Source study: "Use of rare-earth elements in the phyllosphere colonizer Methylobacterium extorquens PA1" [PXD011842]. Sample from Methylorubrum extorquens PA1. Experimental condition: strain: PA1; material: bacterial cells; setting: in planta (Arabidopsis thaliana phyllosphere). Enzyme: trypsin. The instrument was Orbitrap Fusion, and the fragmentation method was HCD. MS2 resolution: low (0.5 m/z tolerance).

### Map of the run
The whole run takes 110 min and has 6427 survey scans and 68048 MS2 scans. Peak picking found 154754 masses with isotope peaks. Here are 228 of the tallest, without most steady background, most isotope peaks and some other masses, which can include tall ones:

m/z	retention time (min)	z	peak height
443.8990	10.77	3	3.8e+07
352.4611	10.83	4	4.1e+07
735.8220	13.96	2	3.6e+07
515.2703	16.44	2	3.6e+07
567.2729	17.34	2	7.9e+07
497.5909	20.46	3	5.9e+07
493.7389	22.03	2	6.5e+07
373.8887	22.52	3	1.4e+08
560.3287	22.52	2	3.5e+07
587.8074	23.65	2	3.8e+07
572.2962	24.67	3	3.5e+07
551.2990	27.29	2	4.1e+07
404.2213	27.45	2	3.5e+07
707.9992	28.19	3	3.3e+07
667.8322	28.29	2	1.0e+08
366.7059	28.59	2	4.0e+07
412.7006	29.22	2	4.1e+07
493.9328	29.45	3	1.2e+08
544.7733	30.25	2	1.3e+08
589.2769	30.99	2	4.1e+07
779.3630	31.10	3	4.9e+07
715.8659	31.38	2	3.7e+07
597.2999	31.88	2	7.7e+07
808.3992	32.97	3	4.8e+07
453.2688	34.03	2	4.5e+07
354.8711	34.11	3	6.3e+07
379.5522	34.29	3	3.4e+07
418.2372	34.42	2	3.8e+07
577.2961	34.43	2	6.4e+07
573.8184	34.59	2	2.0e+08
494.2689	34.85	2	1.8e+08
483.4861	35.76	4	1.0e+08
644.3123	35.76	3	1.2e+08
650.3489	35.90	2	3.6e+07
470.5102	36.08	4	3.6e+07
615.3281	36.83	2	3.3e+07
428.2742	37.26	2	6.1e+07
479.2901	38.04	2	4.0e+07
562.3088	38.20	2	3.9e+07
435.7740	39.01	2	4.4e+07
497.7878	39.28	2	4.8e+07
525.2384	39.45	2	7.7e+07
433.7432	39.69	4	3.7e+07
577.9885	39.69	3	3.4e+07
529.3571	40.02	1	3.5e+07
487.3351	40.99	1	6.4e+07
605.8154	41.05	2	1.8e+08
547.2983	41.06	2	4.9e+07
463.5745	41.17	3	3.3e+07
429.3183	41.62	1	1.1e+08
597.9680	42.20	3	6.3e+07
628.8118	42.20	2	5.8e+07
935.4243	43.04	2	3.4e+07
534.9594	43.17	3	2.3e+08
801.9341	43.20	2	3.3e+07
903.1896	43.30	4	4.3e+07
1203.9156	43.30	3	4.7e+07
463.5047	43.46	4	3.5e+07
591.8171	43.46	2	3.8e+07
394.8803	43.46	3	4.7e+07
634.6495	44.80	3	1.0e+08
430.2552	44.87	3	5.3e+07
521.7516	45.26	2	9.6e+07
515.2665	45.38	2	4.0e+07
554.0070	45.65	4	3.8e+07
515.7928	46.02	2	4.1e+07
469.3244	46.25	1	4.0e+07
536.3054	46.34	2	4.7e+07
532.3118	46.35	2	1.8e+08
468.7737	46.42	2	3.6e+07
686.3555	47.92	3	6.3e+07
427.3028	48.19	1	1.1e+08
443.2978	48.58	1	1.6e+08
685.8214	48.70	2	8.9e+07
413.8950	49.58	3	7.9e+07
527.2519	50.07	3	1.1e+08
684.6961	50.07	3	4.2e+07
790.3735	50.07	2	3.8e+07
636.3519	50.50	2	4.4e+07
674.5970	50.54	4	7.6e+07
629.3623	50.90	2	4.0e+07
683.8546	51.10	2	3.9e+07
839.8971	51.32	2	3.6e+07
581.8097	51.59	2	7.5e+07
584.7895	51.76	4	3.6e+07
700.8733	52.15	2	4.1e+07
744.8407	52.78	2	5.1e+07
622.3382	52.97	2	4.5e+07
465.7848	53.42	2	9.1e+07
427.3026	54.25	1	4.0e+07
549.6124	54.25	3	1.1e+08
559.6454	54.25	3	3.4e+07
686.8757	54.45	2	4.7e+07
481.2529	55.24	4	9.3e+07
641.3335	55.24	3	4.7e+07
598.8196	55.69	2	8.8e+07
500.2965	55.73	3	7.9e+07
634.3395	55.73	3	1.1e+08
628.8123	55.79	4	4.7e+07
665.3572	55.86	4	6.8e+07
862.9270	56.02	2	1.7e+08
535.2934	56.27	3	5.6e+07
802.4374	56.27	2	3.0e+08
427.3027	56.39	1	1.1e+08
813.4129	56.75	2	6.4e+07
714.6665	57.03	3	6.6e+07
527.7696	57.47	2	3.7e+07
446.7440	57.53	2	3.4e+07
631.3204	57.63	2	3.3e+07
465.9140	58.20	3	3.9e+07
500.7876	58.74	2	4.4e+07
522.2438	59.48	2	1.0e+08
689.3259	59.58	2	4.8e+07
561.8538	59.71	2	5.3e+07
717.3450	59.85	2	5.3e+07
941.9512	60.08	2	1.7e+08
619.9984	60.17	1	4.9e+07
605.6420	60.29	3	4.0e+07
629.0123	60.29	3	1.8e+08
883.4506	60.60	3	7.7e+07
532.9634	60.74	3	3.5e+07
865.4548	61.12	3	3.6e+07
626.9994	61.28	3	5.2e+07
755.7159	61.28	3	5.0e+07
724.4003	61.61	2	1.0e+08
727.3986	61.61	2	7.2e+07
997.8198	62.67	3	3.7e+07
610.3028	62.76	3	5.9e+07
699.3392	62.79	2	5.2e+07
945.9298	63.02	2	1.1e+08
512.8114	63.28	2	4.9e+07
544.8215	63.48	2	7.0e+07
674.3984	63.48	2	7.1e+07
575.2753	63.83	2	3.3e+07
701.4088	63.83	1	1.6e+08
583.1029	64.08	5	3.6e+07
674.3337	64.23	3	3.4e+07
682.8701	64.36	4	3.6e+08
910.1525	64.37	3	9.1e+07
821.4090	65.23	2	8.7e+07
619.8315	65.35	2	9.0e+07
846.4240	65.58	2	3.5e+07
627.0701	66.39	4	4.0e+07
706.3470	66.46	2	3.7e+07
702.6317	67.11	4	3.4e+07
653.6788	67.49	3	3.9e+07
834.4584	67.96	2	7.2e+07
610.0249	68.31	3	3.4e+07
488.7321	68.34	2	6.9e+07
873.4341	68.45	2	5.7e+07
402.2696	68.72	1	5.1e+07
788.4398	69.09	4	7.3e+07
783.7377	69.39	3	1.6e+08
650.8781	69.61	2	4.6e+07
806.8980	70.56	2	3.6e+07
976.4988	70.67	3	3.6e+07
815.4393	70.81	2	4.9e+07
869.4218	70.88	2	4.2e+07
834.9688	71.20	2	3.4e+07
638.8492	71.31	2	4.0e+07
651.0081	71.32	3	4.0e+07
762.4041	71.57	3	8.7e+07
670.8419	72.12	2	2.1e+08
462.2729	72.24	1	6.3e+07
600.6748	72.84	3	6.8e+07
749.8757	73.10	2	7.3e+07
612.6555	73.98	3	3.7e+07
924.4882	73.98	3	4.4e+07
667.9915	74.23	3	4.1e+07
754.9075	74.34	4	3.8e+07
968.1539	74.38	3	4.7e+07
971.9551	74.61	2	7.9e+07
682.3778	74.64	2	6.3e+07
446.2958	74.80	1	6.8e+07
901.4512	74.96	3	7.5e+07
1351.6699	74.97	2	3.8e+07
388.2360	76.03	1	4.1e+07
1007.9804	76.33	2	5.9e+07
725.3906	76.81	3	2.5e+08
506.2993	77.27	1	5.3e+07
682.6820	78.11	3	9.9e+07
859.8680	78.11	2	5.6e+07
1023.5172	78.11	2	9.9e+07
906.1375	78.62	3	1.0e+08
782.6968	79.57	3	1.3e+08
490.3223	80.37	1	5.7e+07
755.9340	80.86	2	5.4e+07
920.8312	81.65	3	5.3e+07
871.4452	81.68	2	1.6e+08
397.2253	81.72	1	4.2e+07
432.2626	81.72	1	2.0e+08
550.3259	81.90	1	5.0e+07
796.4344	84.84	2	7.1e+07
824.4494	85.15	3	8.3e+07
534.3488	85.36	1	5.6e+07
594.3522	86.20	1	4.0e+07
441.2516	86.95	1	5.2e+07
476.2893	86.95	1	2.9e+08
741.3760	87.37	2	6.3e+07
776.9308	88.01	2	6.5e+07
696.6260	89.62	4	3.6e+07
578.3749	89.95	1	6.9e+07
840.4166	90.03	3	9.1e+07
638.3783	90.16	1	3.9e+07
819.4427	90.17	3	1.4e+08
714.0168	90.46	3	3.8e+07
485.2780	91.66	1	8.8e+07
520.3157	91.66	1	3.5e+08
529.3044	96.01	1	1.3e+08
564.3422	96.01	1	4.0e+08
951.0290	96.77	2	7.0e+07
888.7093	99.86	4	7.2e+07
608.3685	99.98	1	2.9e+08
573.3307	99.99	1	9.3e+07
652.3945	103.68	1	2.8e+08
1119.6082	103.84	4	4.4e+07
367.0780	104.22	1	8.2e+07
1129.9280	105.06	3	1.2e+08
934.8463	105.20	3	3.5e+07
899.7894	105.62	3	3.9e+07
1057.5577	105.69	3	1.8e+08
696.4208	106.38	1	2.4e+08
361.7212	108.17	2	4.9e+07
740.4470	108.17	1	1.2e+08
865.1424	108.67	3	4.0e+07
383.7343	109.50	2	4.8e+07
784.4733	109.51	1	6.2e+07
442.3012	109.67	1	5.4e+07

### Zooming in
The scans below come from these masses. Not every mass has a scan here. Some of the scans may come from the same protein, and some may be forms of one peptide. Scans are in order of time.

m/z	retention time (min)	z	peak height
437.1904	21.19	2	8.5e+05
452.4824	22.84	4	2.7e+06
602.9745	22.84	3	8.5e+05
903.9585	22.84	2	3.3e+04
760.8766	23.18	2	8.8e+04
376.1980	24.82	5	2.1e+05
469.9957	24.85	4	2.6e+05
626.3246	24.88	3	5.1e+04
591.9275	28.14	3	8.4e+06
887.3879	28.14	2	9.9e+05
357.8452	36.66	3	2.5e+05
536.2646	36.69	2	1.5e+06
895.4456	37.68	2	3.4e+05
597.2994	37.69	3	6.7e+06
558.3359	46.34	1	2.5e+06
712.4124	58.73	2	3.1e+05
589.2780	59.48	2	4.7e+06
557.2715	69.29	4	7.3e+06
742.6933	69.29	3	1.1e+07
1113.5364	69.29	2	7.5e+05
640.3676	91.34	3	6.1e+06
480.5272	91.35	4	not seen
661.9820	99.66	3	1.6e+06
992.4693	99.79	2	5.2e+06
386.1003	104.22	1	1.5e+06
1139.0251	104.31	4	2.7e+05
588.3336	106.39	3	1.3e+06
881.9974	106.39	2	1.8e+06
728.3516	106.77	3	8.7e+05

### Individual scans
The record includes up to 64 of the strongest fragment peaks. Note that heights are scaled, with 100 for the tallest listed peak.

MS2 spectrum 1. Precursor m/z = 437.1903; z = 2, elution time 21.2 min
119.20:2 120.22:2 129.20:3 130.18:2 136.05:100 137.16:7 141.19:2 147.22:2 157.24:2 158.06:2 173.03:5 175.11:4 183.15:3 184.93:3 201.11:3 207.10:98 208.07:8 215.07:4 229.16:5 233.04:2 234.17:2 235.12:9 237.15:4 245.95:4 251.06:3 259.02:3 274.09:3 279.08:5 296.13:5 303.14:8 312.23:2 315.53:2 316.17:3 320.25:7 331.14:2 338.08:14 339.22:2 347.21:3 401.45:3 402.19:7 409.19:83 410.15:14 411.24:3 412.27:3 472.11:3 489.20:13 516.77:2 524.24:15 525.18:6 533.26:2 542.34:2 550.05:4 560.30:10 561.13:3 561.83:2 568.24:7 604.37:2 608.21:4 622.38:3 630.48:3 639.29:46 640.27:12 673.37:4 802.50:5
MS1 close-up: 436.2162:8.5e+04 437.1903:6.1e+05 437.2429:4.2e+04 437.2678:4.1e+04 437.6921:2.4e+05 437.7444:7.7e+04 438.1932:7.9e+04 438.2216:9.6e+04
Fragment matches: 409.19 (y3) | 524.24 (y4) | 639.29 (y5) | 235.12 (b2) | 229.16 (y2-NH3) | 207.10 (a2) | 136.05 (Y immonium) | 410.15 (y3 13C) | 525.18 (y4 13C) | 640.27 (y5 13C)
Likeliest peptide: AYDDYRA (0.99)
From: Uncharacterized protein (TK0001_4452, A0A1P8QWA0, Methylorubrum extorquens)

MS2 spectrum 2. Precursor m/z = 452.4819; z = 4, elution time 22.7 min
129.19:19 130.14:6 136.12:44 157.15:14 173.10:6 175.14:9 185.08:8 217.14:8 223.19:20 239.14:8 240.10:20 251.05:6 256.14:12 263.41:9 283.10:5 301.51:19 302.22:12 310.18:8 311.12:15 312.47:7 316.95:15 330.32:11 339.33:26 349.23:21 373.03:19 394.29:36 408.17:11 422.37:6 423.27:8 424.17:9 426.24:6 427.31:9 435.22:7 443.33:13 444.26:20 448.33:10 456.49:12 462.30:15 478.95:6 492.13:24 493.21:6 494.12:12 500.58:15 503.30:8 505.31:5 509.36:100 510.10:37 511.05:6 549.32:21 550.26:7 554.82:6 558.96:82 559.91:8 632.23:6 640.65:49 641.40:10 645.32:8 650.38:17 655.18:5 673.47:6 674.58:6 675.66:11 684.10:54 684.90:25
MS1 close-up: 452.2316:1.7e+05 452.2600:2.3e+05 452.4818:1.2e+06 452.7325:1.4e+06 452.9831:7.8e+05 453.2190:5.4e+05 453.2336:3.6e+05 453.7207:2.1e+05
Fragment matches: 175.14 (y1) | 503.30 (y5) | 394.29 (y7 2+) | 509.36 (y9 2+) | 558.96 (y10 2+) | 640.65 (y11 2+) | 684.10 (y12 2+) | 456.49 (y12 3+) | 157.15 (y1-H2O) | 239.14 (b2-H2O) | 240.10 (b2-NH3) | 310.18 (b3-H2O) | 311.12 (b3-NH3) | 423.27 (b4-H2O) | 424.17 (b4-NH3) | 136.12 (Y immonium)
Likeliest peptide: QQALSYVDDRKGEAAR (0.99)
From: Uncharacterized protein (TK0001_4452, A0A1P8QWA0, Methylorubrum extorquens)

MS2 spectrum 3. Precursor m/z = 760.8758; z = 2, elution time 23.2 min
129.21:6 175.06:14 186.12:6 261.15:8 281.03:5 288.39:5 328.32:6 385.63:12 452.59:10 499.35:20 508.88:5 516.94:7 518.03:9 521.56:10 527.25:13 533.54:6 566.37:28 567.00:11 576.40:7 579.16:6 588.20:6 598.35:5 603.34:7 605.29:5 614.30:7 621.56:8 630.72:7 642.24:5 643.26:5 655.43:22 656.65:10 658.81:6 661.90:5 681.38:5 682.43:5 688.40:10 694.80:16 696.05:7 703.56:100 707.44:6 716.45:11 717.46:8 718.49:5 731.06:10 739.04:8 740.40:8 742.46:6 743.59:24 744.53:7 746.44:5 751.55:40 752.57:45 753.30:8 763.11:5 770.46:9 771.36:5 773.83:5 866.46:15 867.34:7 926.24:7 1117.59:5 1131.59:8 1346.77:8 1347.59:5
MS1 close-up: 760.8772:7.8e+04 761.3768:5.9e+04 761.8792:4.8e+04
Fragment matches: 499.35 (y4) | 655.43 (y5) | 770.46 (y6) | 385.63 (y6 2+) | 516.94 (y8 2+) | 703.56 (y12 2+) | 866.46 (b8) | 1346.77 (b12) | 186.12 (b2-NH3) | 175.06 (a2 or y1) | 771.36 (y6 13C) | 867.34 (b8 13C) | 1347.59 (b12 13C)
Likeliest peptide: DSGKTFDDRPNIR (0.99)
From: Uncharacterized protein (TK0001_4452, A0A1P8QWA0, Methylorubrum extorquens)

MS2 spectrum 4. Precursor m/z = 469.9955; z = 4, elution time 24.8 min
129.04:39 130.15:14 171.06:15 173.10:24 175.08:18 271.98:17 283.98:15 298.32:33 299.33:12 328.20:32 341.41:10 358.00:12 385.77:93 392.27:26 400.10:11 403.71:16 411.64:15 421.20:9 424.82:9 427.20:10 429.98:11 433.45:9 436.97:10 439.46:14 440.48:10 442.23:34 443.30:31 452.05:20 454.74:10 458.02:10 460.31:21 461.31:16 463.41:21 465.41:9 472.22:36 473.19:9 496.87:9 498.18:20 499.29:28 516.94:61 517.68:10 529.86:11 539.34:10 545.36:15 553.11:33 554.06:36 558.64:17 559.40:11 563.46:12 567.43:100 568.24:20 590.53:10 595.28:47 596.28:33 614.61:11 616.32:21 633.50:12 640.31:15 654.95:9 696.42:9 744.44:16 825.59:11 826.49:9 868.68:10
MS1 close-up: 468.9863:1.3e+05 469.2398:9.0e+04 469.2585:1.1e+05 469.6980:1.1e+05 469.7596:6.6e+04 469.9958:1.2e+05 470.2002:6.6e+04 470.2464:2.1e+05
Relative to scan 3, the neutral mass is about 356.22 Da heavier. Recurring here: that scan's y4, y6 2+ and y8 2+.
Fragment matches: 175.08 (y1) | 499.29 (y4) | 328.20 (y5 2+) | 385.77 (y6 2+) | 516.94 (y8 2+) | 567.43 (y9 2+) | 472.22 (b4) | 616.32 (b6) | 744.44 (b7) | 496.87 (b9 2+) | 173.10 (a2) | 473.19 (b4 13C)
Likeliest peptide: SLRDSGKTFDDRPNIR (0.99)
From: Uncharacterized protein (TK0001_4452, A0A1P8QWA0, Methylorubrum extorquens)

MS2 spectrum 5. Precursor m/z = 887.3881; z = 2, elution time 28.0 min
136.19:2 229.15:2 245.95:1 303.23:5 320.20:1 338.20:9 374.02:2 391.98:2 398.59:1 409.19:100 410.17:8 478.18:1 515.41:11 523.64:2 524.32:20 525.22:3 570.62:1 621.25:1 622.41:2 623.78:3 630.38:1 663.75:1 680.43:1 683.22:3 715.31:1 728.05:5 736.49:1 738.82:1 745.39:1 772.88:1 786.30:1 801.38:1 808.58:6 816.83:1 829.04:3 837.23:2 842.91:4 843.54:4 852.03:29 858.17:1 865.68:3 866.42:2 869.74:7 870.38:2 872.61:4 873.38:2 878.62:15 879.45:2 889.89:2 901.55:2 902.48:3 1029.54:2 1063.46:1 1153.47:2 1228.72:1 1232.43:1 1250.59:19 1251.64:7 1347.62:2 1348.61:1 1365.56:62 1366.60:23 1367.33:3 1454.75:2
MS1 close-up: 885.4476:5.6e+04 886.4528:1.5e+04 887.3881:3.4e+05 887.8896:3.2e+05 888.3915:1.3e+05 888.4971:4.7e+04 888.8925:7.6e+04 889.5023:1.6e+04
Fragment matches: 409.19 (y3) | 524.32 (y4) | 1029.54 (y8) | 515.41 (y8 2+) | 808.58 (y14 2+) | 852.03 (y15 2+) | 303.23 (b4) | 745.39 (b8) | 1250.59 (b12) | 1365.56 (b13) | 229.15 (y2-NH3) | 878.62 (p-H2O 2+) | 410.17 (y3 13C) | 525.22 (y4 13C) | 1251.64 (b12 13C) | 1366.60 (b13 13C)
Likeliest peptide: ASGSPETDRAYDDYRA (0.99)
From: Uncharacterized protein (TK0001_4452, A0A1P8QWA0, Methylorubrum extorquens)

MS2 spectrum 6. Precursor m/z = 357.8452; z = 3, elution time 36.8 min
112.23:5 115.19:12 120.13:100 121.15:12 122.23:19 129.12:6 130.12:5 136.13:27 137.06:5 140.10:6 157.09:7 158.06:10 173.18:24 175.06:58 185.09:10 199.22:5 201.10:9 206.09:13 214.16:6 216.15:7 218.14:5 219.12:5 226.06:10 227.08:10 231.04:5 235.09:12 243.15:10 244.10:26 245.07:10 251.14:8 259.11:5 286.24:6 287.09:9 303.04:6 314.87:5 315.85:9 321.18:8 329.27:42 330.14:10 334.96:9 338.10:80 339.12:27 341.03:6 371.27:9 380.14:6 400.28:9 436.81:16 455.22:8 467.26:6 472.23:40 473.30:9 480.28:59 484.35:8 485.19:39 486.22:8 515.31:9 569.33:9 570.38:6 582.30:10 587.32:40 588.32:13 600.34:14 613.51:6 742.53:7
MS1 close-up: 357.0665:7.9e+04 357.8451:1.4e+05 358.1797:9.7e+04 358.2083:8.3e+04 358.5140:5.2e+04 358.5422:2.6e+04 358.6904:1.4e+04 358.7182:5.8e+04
Fragment matches: 175.06 (y1) | 338.10 (y2) | 485.19 (y3) | 243.15 (y3 2+) | 600.34 (y4) | 244.10 (b2) | 472.23 (b4) | 587.32 (b5) | 157.09 (y1-H2O) | 158.06 (y1-NH3) | 467.26 (y3-H2O) | 226.06 (b2-H2O) | 455.22 (b4-NH3) | 129.12 (a1) | 216.15 (a2) | 329.27 (a3) | 120.13 (F immonium) | 136.13 (Y immonium) | 473.30 (b4 13C) | 486.22 (y3 13C) | 588.32 (b5 13C)
Likeliest peptide: RSLDDFYR (0.99)
From: Uncharacterized protein (TK0001_4452, A0A1P8QWA0, Methylorubrum extorquens)

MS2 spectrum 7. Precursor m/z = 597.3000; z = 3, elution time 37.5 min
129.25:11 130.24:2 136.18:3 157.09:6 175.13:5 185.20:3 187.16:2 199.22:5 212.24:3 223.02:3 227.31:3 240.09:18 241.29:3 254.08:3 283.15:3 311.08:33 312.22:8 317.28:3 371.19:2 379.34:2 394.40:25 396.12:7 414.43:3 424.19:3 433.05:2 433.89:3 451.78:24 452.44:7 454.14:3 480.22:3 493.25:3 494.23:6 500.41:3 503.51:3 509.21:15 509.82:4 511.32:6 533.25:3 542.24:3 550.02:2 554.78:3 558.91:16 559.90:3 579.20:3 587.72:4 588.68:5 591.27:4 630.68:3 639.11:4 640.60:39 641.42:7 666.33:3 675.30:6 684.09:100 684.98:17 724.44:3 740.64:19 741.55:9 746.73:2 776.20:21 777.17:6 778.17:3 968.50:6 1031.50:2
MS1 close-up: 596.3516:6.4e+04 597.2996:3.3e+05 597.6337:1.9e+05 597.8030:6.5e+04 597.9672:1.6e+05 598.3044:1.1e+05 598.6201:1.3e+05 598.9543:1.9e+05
Relative to scan 2, the neutral mass is about 17.02 Da lighter. Recurring here: scan 2's y1, y7 2+, y9 2+, y10 2+, y11 2+ and y12 2+.
Fragment matches: 175.13 (y1) | 317.28 (y3) | 394.40 (y7 2+) | 451.78 (y8 2+) | 509.21 (y9 2+) | 558.91 (y10 2+) | 640.60 (y11 2+) | 684.09 (y12 2+) | 740.64 (y13 2+) | 776.20 (y14 2+) | 240.09 (b2) | 311.08 (b3) | 424.19 (b4) | 511.32 (b5) | 157.09 (y1-H2O) | 223.02 (b2-NH3) | 283.15 (a3) | 136.18 (Y immonium)
Likeliest peptide: [Gln->pyro-Glu]-QQALSYVDDRKGEAAR (0.99)
From: Uncharacterized protein (TK0001_4452, A0A1P8QWA0, Methylorubrum extorquens)

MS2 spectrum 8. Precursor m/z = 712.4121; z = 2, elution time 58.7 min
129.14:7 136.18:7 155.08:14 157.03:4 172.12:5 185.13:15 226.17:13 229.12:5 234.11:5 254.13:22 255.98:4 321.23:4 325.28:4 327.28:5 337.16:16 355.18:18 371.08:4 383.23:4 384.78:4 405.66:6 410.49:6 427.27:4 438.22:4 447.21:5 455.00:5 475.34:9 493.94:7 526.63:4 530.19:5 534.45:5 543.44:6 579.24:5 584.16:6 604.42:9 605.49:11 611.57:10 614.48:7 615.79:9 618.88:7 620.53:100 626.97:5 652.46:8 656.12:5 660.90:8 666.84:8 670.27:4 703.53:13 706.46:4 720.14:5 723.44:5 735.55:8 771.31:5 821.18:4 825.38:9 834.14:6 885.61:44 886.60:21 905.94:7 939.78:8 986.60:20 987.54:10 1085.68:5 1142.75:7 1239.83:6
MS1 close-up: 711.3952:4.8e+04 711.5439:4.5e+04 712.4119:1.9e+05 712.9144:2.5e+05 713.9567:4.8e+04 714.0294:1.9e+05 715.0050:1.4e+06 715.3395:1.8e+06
Fragment matches: 234.11 (y2) | 475.34 (y5) | 885.61 (y9) | 986.60 (y10) | 493.94 (y10 2+) | 1085.68 (y11) | 543.44 (y11 2+) | 1142.75 (y12) | 1239.83 (y13) | 620.53 (y13 2+) | 656.12 (y14 2+) | 185.13 (b2) | 438.22 (b5) | 129.14 (y1-H2O) | 611.57 (y13-H2O 2+) | 321.23 (b4-H2O) | 157.03 (a2) | 254.13 (a3) | 703.53 (p-H2O 2+) | 886.60 (y9 13C) | 987.54 (y10 13C)
Likeliest peptide: IAPGVTPEIAAAVSK (0.99)
From: Ethanolamine ammonia-lyase large subunit (eutB, A0AAX3WPA8, Methylorubrum extorquens)

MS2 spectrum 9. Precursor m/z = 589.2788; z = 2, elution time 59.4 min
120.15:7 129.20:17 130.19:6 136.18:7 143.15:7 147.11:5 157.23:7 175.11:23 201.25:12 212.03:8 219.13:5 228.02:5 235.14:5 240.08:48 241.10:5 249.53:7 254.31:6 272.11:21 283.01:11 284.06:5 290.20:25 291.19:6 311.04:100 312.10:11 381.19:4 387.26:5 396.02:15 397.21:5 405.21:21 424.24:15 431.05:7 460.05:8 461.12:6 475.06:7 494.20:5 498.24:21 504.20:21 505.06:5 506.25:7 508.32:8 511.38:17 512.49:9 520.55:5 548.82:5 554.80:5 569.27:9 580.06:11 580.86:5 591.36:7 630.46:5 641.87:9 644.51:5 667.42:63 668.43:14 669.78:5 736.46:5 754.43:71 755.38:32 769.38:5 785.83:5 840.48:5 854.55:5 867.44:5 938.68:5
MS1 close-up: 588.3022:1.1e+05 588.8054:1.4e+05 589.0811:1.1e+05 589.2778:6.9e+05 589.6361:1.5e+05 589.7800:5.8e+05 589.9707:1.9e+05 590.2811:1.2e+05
Against scan 7, the neutral mass is about 612.34 Da lighter. Shared peaks include scan 7's b2, b3, b4, b5 and y1.
Fragment matches: 175.11 (y1) | 290.20 (y2) | 405.21 (y3) | 504.20 (y4) | 667.42 (y5) | 754.43 (y6) | 867.44 (y7) | 240.08 (b2) | 311.04 (b3) | 424.24 (b4) | 511.38 (b5) | 272.11 (y2-H2O) | 387.26 (y3-H2O) | 736.46 (y6-H2O) | 494.20 (b5-NH3) | 212.03 (a2) | 283.01 (a3) | 580.06 (p-H2O 2+) | 136.18 (Y immonium) | 505.06 (y4 13C) | 668.43 (y5 13C) | 755.38 (y6 13C)
Likeliest peptide: [Gln->pyro-Glu]-QQALSYVDDR (0.99)
From: Uncharacterized protein (TK0001_4452, A0A1P8QWA0, Methylorubrum extorquens)

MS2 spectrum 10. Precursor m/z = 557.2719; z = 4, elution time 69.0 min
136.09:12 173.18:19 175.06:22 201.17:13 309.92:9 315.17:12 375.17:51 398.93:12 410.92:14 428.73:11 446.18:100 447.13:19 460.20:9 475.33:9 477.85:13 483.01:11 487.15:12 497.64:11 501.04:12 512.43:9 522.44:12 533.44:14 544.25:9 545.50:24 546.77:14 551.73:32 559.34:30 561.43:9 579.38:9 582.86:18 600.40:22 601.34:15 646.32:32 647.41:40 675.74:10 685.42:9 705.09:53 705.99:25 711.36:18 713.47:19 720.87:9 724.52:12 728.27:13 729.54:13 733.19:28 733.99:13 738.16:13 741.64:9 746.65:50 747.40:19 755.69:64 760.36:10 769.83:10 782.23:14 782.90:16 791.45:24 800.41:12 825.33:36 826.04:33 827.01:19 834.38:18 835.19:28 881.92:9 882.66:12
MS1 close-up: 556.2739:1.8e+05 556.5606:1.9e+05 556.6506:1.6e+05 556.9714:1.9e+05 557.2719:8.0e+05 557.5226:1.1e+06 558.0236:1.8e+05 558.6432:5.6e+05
Fragment matches: 175.06 (y1) | 375.17 (y3) | 446.18 (y4) | 559.34 (y5) | 646.32 (y6) | 544.25 (b5) | 533.44 (b9 2+) | 582.86 (b10 2+) | 647.41 (b11 2+) | 705.09 (b12 2+) | 755.69 (b13 2+) | 834.38 (b15 2+) | 800.41 (y8-H2O) | 825.33 (b15-H2O 2+) | 447.13 (y4 13C)
Likeliest peptide: ADLEDLRHDVEDTASLAAER (0.99)
From: Uncharacterized protein (TK0001_4452, A0A1P8QWA0, Methylorubrum extorquens)

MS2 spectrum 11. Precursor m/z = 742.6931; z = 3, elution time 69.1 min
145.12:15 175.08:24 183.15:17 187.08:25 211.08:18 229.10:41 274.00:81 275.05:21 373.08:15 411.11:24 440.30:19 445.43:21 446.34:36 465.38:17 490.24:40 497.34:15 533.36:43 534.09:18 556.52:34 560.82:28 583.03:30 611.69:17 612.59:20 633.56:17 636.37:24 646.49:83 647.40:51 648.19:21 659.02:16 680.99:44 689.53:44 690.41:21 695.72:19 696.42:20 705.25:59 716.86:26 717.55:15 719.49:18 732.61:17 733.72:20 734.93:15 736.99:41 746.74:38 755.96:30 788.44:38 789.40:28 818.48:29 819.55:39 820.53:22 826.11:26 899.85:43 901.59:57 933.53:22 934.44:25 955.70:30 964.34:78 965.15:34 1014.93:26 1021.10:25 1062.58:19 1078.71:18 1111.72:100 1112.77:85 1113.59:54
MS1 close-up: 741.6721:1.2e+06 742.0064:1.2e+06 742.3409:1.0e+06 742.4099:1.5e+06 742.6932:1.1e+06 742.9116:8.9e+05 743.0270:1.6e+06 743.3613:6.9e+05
Same neutral mass as scan 10, at another charge and at about the same time. Recurring here: that scan's b9 2+, b10 2+, b12 2+, y1, y4 and y6.
Fragment matches: 175.08 (y1) | 446.34 (y4) | 646.49 (y6) | 717.55 (y7) | 818.48 (y8) | 933.53 (y9) | 1062.58 (y10) | 899.85 (y16 2+) | 964.34 (y17 2+) | 680.99 (y18 3+) | 187.08 (b2) | 533.36 (b9 2+) | 583.03 (b10 2+) | 705.25 (b12 2+) | 411.11 (b4-H2O) | 736.99 (p-H2O 3+)
Likeliest peptide: ADLEDLRHDVEDTASLAAER (0.99)
From: Uncharacterized protein (TK0001_4452, A0A1P8QWA0, Methylorubrum extorquens)

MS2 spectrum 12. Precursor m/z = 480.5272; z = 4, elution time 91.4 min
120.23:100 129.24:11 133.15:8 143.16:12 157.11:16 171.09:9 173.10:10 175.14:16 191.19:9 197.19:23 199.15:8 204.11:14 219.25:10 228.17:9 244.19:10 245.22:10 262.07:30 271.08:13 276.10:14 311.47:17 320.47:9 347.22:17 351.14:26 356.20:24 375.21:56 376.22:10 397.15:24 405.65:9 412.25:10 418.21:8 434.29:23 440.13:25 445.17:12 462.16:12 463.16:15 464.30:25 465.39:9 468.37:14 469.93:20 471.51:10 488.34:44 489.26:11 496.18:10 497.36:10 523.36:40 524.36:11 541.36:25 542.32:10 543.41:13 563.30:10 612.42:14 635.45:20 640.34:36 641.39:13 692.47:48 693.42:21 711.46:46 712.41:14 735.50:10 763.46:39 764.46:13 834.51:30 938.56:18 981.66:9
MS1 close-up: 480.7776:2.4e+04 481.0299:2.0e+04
Fragment matches: 175.14 (y1) | 262.07 (y2) | 375.21 (y3) | 488.34 (y4) | 635.45 (y5) | 692.47 (y6) | 763.46 (y7) | 834.51 (y8) | 981.66 (y9) | 244.19 (b2) | 171.09 (b3 2+) | 541.36 (b5) | 711.46 (b7) | 356.20 (b7 2+) | 434.29 (b9 2+) | 938.56 (b10) | 469.93 (b10 2+) | 543.41 (b11 2+) | 157.11 (y1-H2O) | 523.36 (b5-H2O) | 412.25 (a4) | 612.42 (a6) | 640.34 (y13 2+ or b6) | 120.23 (F immonium) | 376.22 (y3 13C) | 489.26 (y4 13C) | 524.36 (b5-H2O 13C) | 542.32 (b5 13C) | 712.41 (b7 13C) | 764.46 (y7 13C)
Likeliest peptide: RSPVTVAVGAFAAGFLLSR (0.99)
From: Uncharacterized protein (TK0001_4452, A0A1P8QWA0, Methylorubrum extorquens)

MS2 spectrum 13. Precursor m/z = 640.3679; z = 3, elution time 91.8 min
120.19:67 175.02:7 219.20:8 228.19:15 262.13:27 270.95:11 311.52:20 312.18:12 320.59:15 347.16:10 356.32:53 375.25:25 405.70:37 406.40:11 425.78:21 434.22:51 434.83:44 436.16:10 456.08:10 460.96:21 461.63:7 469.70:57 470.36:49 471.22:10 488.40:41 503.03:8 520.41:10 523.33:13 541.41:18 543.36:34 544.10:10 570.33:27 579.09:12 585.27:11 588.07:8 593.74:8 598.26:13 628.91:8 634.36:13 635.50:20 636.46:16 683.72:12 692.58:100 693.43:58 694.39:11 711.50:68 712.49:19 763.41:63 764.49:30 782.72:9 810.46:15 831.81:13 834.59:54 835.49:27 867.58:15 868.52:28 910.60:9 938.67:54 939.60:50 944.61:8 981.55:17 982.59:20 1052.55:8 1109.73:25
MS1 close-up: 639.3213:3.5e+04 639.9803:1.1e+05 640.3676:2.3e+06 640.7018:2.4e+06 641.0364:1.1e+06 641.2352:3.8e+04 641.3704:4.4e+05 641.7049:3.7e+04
The same neutral mass as scan 12, in a different charge state and at about the same time. The peaks in common include scan 12's y2, y3, y4, y5, y6, y7, y8 and y9.
Fragment matches: 175.02 (y1) | 262.13 (y2) | 375.25 (y3) | 488.40 (y4) | 635.50 (y5) | 692.58 (y6) | 763.41 (y7) | 834.59 (y8) | 981.55 (y9) | 1052.55 (y10) | 1109.73 (y11) | 541.41 (b5) | 711.50 (b7) | 356.32 (b7 2+) | 810.46 (b8) | 405.70 (b8 2+) | 867.58 (b9) | 434.22 (b9 2+) | 938.67 (b10) | 469.70 (b10 2+) | 543.36 (b11 2+) | 579.09 (b12 2+) | 523.33 (b5-H2O) | 460.96 (b10-H2O 2+) | 120.19 (F immonium) | 693.43 (y6 13C) | 712.49 (b7 13C) | 764.49 (y7 13C) | 835.49 (y8 13C)
Likeliest peptide: RSPVTVAVGAFAAGFLLSR (0.99)
From: Uncharacterized protein (TK0001_4452, A0A1P8QWA0, Methylorubrum extorquens)

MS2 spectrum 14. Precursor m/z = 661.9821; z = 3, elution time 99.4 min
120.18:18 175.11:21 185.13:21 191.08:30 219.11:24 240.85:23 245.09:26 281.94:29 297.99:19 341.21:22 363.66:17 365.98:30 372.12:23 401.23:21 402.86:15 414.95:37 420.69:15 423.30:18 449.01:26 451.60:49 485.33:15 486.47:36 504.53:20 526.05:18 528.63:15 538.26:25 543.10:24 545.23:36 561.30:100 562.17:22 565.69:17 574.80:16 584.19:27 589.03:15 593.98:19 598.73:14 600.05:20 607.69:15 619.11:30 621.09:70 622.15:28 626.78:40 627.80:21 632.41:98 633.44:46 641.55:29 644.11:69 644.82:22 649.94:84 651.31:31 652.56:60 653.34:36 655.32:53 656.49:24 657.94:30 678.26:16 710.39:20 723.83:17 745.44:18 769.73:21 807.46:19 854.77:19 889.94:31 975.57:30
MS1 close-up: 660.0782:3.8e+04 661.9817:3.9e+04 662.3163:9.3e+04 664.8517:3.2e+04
Fragment matches: 175.11 (y1) | 561.30 (y5) | 632.41 (y6) | 745.44 (y7) | 975.57 (y9) | 545.23 (y10 2+) | 219.11 (b2) | 710.39 (b7) | 449.01 (b9 2+) | 191.08 (a2) | 120.18 (F immonium) | 562.17 (y5 13C) | 633.44 (y6 13C)
Likeliest peptide: AFFDSAAEGLDDLAGSIER (0.99)
From: Uncharacterized protein (TK0001_4452, A0A1P8QWA0, Methylorubrum extorquens)

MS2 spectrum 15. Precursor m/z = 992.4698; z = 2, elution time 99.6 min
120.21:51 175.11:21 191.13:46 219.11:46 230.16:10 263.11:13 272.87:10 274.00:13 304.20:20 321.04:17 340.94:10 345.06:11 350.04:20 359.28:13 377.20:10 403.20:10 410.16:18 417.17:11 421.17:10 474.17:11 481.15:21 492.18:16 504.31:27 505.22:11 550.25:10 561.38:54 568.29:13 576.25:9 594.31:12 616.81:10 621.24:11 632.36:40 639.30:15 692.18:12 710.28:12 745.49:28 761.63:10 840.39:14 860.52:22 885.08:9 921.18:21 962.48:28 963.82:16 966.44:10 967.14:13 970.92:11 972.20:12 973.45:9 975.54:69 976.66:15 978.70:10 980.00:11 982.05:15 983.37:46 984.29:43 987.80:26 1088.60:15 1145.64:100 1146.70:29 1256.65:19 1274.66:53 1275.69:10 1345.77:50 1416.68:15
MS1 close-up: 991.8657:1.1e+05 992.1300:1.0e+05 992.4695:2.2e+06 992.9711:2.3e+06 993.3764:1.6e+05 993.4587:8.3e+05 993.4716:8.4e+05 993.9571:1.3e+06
Same neutral mass as scan 14, at another charge and at about the same time. Shared peaks include scan 14's b2, b7, y1, y5, y6, y7 and y9.
Fragment matches: 175.11 (y1) | 304.20 (y2) | 417.17 (y3) | 504.31 (y4) | 561.38 (y5) | 632.36 (y6) | 745.49 (y7) | 860.52 (y8) | 975.54 (y9) | 1088.60 (y10) | 1145.64 (y11) | 1274.66 (y12) | 1345.77 (y13) | 1416.68 (y14) | 219.11 (b2) | 481.15 (b4) | 568.29 (b5) | 639.30 (b6) | 710.28 (b7) | 1256.65 (y12-H2O) | 550.25 (b5-H2O) | 621.24 (b6-H2O) | 191.13 (a2) | 983.37 (p-H2O 2+) | 120.21 (F immonium) | 505.22 (y4 13C) | 976.66 (y9 13C) | 1146.70 (y11 13C) | 1275.69 (y12 13C)
Likeliest peptide: AFFDSAAEGLDDLAGSIER (0.99)
From: Uncharacterized protein (TK0001_4452, A0A1P8QWA0, Methylorubrum extorquens)

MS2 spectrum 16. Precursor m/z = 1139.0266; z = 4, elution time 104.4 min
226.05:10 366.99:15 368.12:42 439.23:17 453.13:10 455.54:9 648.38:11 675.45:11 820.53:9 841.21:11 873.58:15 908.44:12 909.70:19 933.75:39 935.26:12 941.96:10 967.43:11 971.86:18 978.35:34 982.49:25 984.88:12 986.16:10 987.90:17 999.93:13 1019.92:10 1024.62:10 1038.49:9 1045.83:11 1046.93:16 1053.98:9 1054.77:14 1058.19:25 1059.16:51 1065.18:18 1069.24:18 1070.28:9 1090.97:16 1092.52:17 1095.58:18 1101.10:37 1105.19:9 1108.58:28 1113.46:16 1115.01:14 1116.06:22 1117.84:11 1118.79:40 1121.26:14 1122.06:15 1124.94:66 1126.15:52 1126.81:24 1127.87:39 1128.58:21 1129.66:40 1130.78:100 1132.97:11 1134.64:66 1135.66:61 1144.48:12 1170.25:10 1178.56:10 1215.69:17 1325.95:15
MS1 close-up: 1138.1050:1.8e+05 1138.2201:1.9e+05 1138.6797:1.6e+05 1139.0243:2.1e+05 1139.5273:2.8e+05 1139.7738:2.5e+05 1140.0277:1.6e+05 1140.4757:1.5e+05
Fragment matches: none
Likeliest peptide: no confident match

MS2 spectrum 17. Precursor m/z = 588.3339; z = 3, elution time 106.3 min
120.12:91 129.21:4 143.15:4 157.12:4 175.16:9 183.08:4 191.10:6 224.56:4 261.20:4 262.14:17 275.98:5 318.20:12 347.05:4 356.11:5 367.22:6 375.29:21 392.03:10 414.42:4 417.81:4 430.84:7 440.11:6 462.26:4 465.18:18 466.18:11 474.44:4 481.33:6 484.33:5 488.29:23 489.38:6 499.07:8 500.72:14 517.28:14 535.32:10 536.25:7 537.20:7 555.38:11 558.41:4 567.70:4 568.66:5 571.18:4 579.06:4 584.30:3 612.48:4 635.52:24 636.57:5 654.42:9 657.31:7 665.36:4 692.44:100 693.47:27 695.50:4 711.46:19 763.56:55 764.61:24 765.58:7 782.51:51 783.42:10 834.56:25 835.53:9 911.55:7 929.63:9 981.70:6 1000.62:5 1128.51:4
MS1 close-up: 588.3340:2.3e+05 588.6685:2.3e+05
Compared with scan 12, the neutral mass is about 156.10 Da lighter. Shared peaks include that scan's y2, y3, y4, y5, y6, y7, y8 and y9. Moved by the same mass, divided by the ion's charge: scan 12's b10 to 782.51 (b9 here), b10 2+ to 392.03 (b9 2+ here), b11 2+ to 465.18 (b10 2+ here).
Fragment matches: 175.16 (y1) | 262.14 (y2) | 375.29 (y3) | 488.29 (y4) | 635.52 (y5) | 318.20 (y5 2+) | 692.44 (y6) | 763.56 (y7) | 834.56 (y8) | 417.81 (y8 2+) | 981.70 (y9) | 484.33 (b5) | 654.42 (b7) | 711.46 (b8) | 782.51 (b9) | 392.03 (b9 2+) | 929.63 (b10) | 465.18 (b10 2+) | 1000.62 (b11) | 500.72 (b11 2+) | 1128.51 (b13) | 367.22 (b4-H2O) | 911.55 (b10-H2O) | 555.38 (b6 or y11 2+) | 120.12 (F immonium) | 489.38 (y4 13C) | 636.57 (y5 13C) | 764.61 (y7 13C) | 783.42 (b9 13C) | 835.53 (y8 13C)
Likeliest peptide: SPVTVAVGAFAAGFLLSR (0.99)
From: Uncharacterized protein (TK0001_4452, A0A1P8QWA0, Methylorubrum extorquens)

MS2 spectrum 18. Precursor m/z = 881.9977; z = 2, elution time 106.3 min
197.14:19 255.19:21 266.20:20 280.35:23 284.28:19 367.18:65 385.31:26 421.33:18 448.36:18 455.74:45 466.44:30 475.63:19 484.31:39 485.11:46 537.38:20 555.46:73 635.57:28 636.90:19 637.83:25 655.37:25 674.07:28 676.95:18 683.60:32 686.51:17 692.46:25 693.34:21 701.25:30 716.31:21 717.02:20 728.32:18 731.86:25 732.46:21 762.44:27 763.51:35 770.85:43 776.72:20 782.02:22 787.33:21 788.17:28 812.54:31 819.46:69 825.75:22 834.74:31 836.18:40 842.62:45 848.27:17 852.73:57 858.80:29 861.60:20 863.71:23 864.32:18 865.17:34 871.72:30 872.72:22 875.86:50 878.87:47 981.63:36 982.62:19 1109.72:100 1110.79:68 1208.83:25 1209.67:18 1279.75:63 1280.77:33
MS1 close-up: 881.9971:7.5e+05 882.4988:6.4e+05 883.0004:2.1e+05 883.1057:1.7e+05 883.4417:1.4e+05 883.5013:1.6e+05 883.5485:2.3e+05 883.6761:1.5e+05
Same neutral mass as scan 17, at another charge and at about the same time. Recurring here: that scan's b5, y5, y6, y7, y8 and y9.
Fragment matches: 635.57 (y5) | 692.46 (y6) | 763.51 (y7) | 834.74 (y8) | 981.63 (y9) | 1109.72 (y11) | 1208.83 (y12) | 1279.75 (y13) | 284.28 (b3) | 385.31 (b4) | 484.31 (b5) | 266.20 (b3-H2O) | 367.18 (b4-H2O) | 537.38 (b6-H2O) | 555.46 (b6 or y11 2+) | 1110.79 (y11 13C) | 1209.67 (y12 13C) | 1280.77 (y13 13C)
Likeliest peptide: SPVTVAVGAFAAGFLLSR (0.99)
From: Uncharacterized protein (TK0001_4452, A0A1P8QWA0, Methylorubrum extorquens)

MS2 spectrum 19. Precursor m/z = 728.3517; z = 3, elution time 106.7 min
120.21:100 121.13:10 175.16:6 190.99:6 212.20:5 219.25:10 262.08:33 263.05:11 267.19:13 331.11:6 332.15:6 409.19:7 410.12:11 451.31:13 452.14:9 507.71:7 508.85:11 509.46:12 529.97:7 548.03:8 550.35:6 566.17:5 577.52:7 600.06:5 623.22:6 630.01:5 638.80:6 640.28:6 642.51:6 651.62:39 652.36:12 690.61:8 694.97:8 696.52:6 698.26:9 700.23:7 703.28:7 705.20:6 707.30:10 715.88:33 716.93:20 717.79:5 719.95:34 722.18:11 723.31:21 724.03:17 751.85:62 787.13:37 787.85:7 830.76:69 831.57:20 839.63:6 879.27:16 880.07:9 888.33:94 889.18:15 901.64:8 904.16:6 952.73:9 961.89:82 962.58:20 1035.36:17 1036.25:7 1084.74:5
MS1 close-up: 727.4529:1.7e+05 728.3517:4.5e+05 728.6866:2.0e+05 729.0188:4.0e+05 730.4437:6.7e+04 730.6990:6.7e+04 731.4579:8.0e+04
Fragment matches: 175.16 (y1) | 901.64 (y8) | 451.31 (y8 2+) | 508.85 (y9 2+) | 566.17 (y10 2+) | 651.62 (y12 2+) | 715.88 (y13 2+) | 751.85 (y14 2+) | 787.13 (y15 2+) | 830.76 (y16 2+) | 888.33 (y17 2+) | 961.89 (y18 2+) | 1035.36 (y19 2+) | 690.61 (y19 3+) | 262.08 (b2) | 409.19 (b3) | 698.26 (b13 2+) | 120.21 (F immonium)
Likeliest peptide: [Carbamyl]-AFFDSAAEGLDDLAGSIERR (0.75); or anything else (0.25)
From: Uncharacterized protein (TK0001_4452, A0A1P8QWA0, Methylorubrum extorquens), if the peptide is right

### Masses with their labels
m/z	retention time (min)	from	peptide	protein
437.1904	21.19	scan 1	AYDDYRA	Uncharacterized protein (A0A1P8QWA0)
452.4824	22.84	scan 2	QQALSYVDDRKGEAAR	Uncharacterized protein (A0A1P8QWA0)
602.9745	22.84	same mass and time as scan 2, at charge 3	QQALSYVDDRKGEAAR	Uncharacterized protein (A0A1P8QWA0)
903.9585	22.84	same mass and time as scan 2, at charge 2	QQALSYVDDRKGEAAR	Uncharacterized protein (A0A1P8QWA0)
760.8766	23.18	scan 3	DSGKTFDDRPNIR	Uncharacterized protein (A0A1P8QWA0)
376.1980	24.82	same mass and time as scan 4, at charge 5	SLRDSGKTFDDRPNIR	Uncharacterized protein (A0A1P8QWA0)
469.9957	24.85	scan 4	SLRDSGKTFDDRPNIR	Uncharacterized protein (A0A1P8QWA0)
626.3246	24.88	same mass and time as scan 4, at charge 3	SLRDSGKTFDDRPNIR	Uncharacterized protein (A0A1P8QWA0)
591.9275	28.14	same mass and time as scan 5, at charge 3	ASGSPETDRAYDDYRA	Uncharacterized protein (A0A1P8QWA0)
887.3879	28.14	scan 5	ASGSPETDRAYDDYRA	Uncharacterized protein (A0A1P8QWA0)
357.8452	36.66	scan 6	RSLDDFYR	Uncharacterized protein (A0A1P8QWA0)
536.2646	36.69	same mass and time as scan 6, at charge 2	RSLDDFYR	Uncharacterized protein (A0A1P8QWA0)
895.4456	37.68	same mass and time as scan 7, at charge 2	[Gln->pyro-Glu]-QQALSYVDDRKGEAAR	Uncharacterized protein (A0A1P8QWA0)
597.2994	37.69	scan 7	[Gln->pyro-Glu]-QQALSYVDDRKGEAAR	Uncharacterized protein (A0A1P8QWA0)
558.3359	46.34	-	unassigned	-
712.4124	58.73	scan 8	IAPGVTPEIAAAVSK	eutB
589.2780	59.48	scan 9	[Gln->pyro-Glu]-QQALSYVDDR	Uncharacterized protein (A0A1P8QWA0)
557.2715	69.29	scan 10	ADLEDLRHDVEDTASLAAER	Uncharacterized protein (A0A1P8QWA0)
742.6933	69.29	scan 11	ADLEDLRHDVEDTASLAAER	Uncharacterized protein (A0A1P8QWA0)
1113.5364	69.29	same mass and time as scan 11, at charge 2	ADLEDLRHDVEDTASLAAER	Uncharacterized protein (A0A1P8QWA0)
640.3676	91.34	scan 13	RSPVTVAVGAFAAGFLLSR	Uncharacterized protein (A0A1P8QWA0)
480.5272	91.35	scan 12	RSPVTVAVGAFAAGFLLSR	Uncharacterized protein (A0A1P8QWA0)
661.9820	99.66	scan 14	AFFDSAAEGLDDLAGSIER	Uncharacterized protein (A0A1P8QWA0)
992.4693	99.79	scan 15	AFFDSAAEGLDDLAGSIER	Uncharacterized protein (A0A1P8QWA0)
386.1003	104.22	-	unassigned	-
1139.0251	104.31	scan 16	unassigned	-
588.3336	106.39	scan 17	SPVTVAVGAFAAGFLLSR	Uncharacterized protein (A0A1P8QWA0)
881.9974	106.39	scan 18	SPVTVAVGAFAAGFLLSR	Uncharacterized protein (A0A1P8QWA0)
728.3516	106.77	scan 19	[Carbamyl]-AFFDSAAEGLDDLAGSIERR (uncertain)	Uncharacterized protein (A0A1P8QWA0), if the peptide is right

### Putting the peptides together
- Scans 1, 2, 3, 4, 5, 6, 7, 9, 10, 11, 12, 13, 14, 15, 17 and 18: 11 peptides of Uncharacterized protein (TK0001_4452, A0A1P8QWA0, Methylorubrum extorquens). These scans cover residues 20-39, 49-64, 72-114, 122-140 and 144-159 of its 159 residues. Scan 19 may belong here too.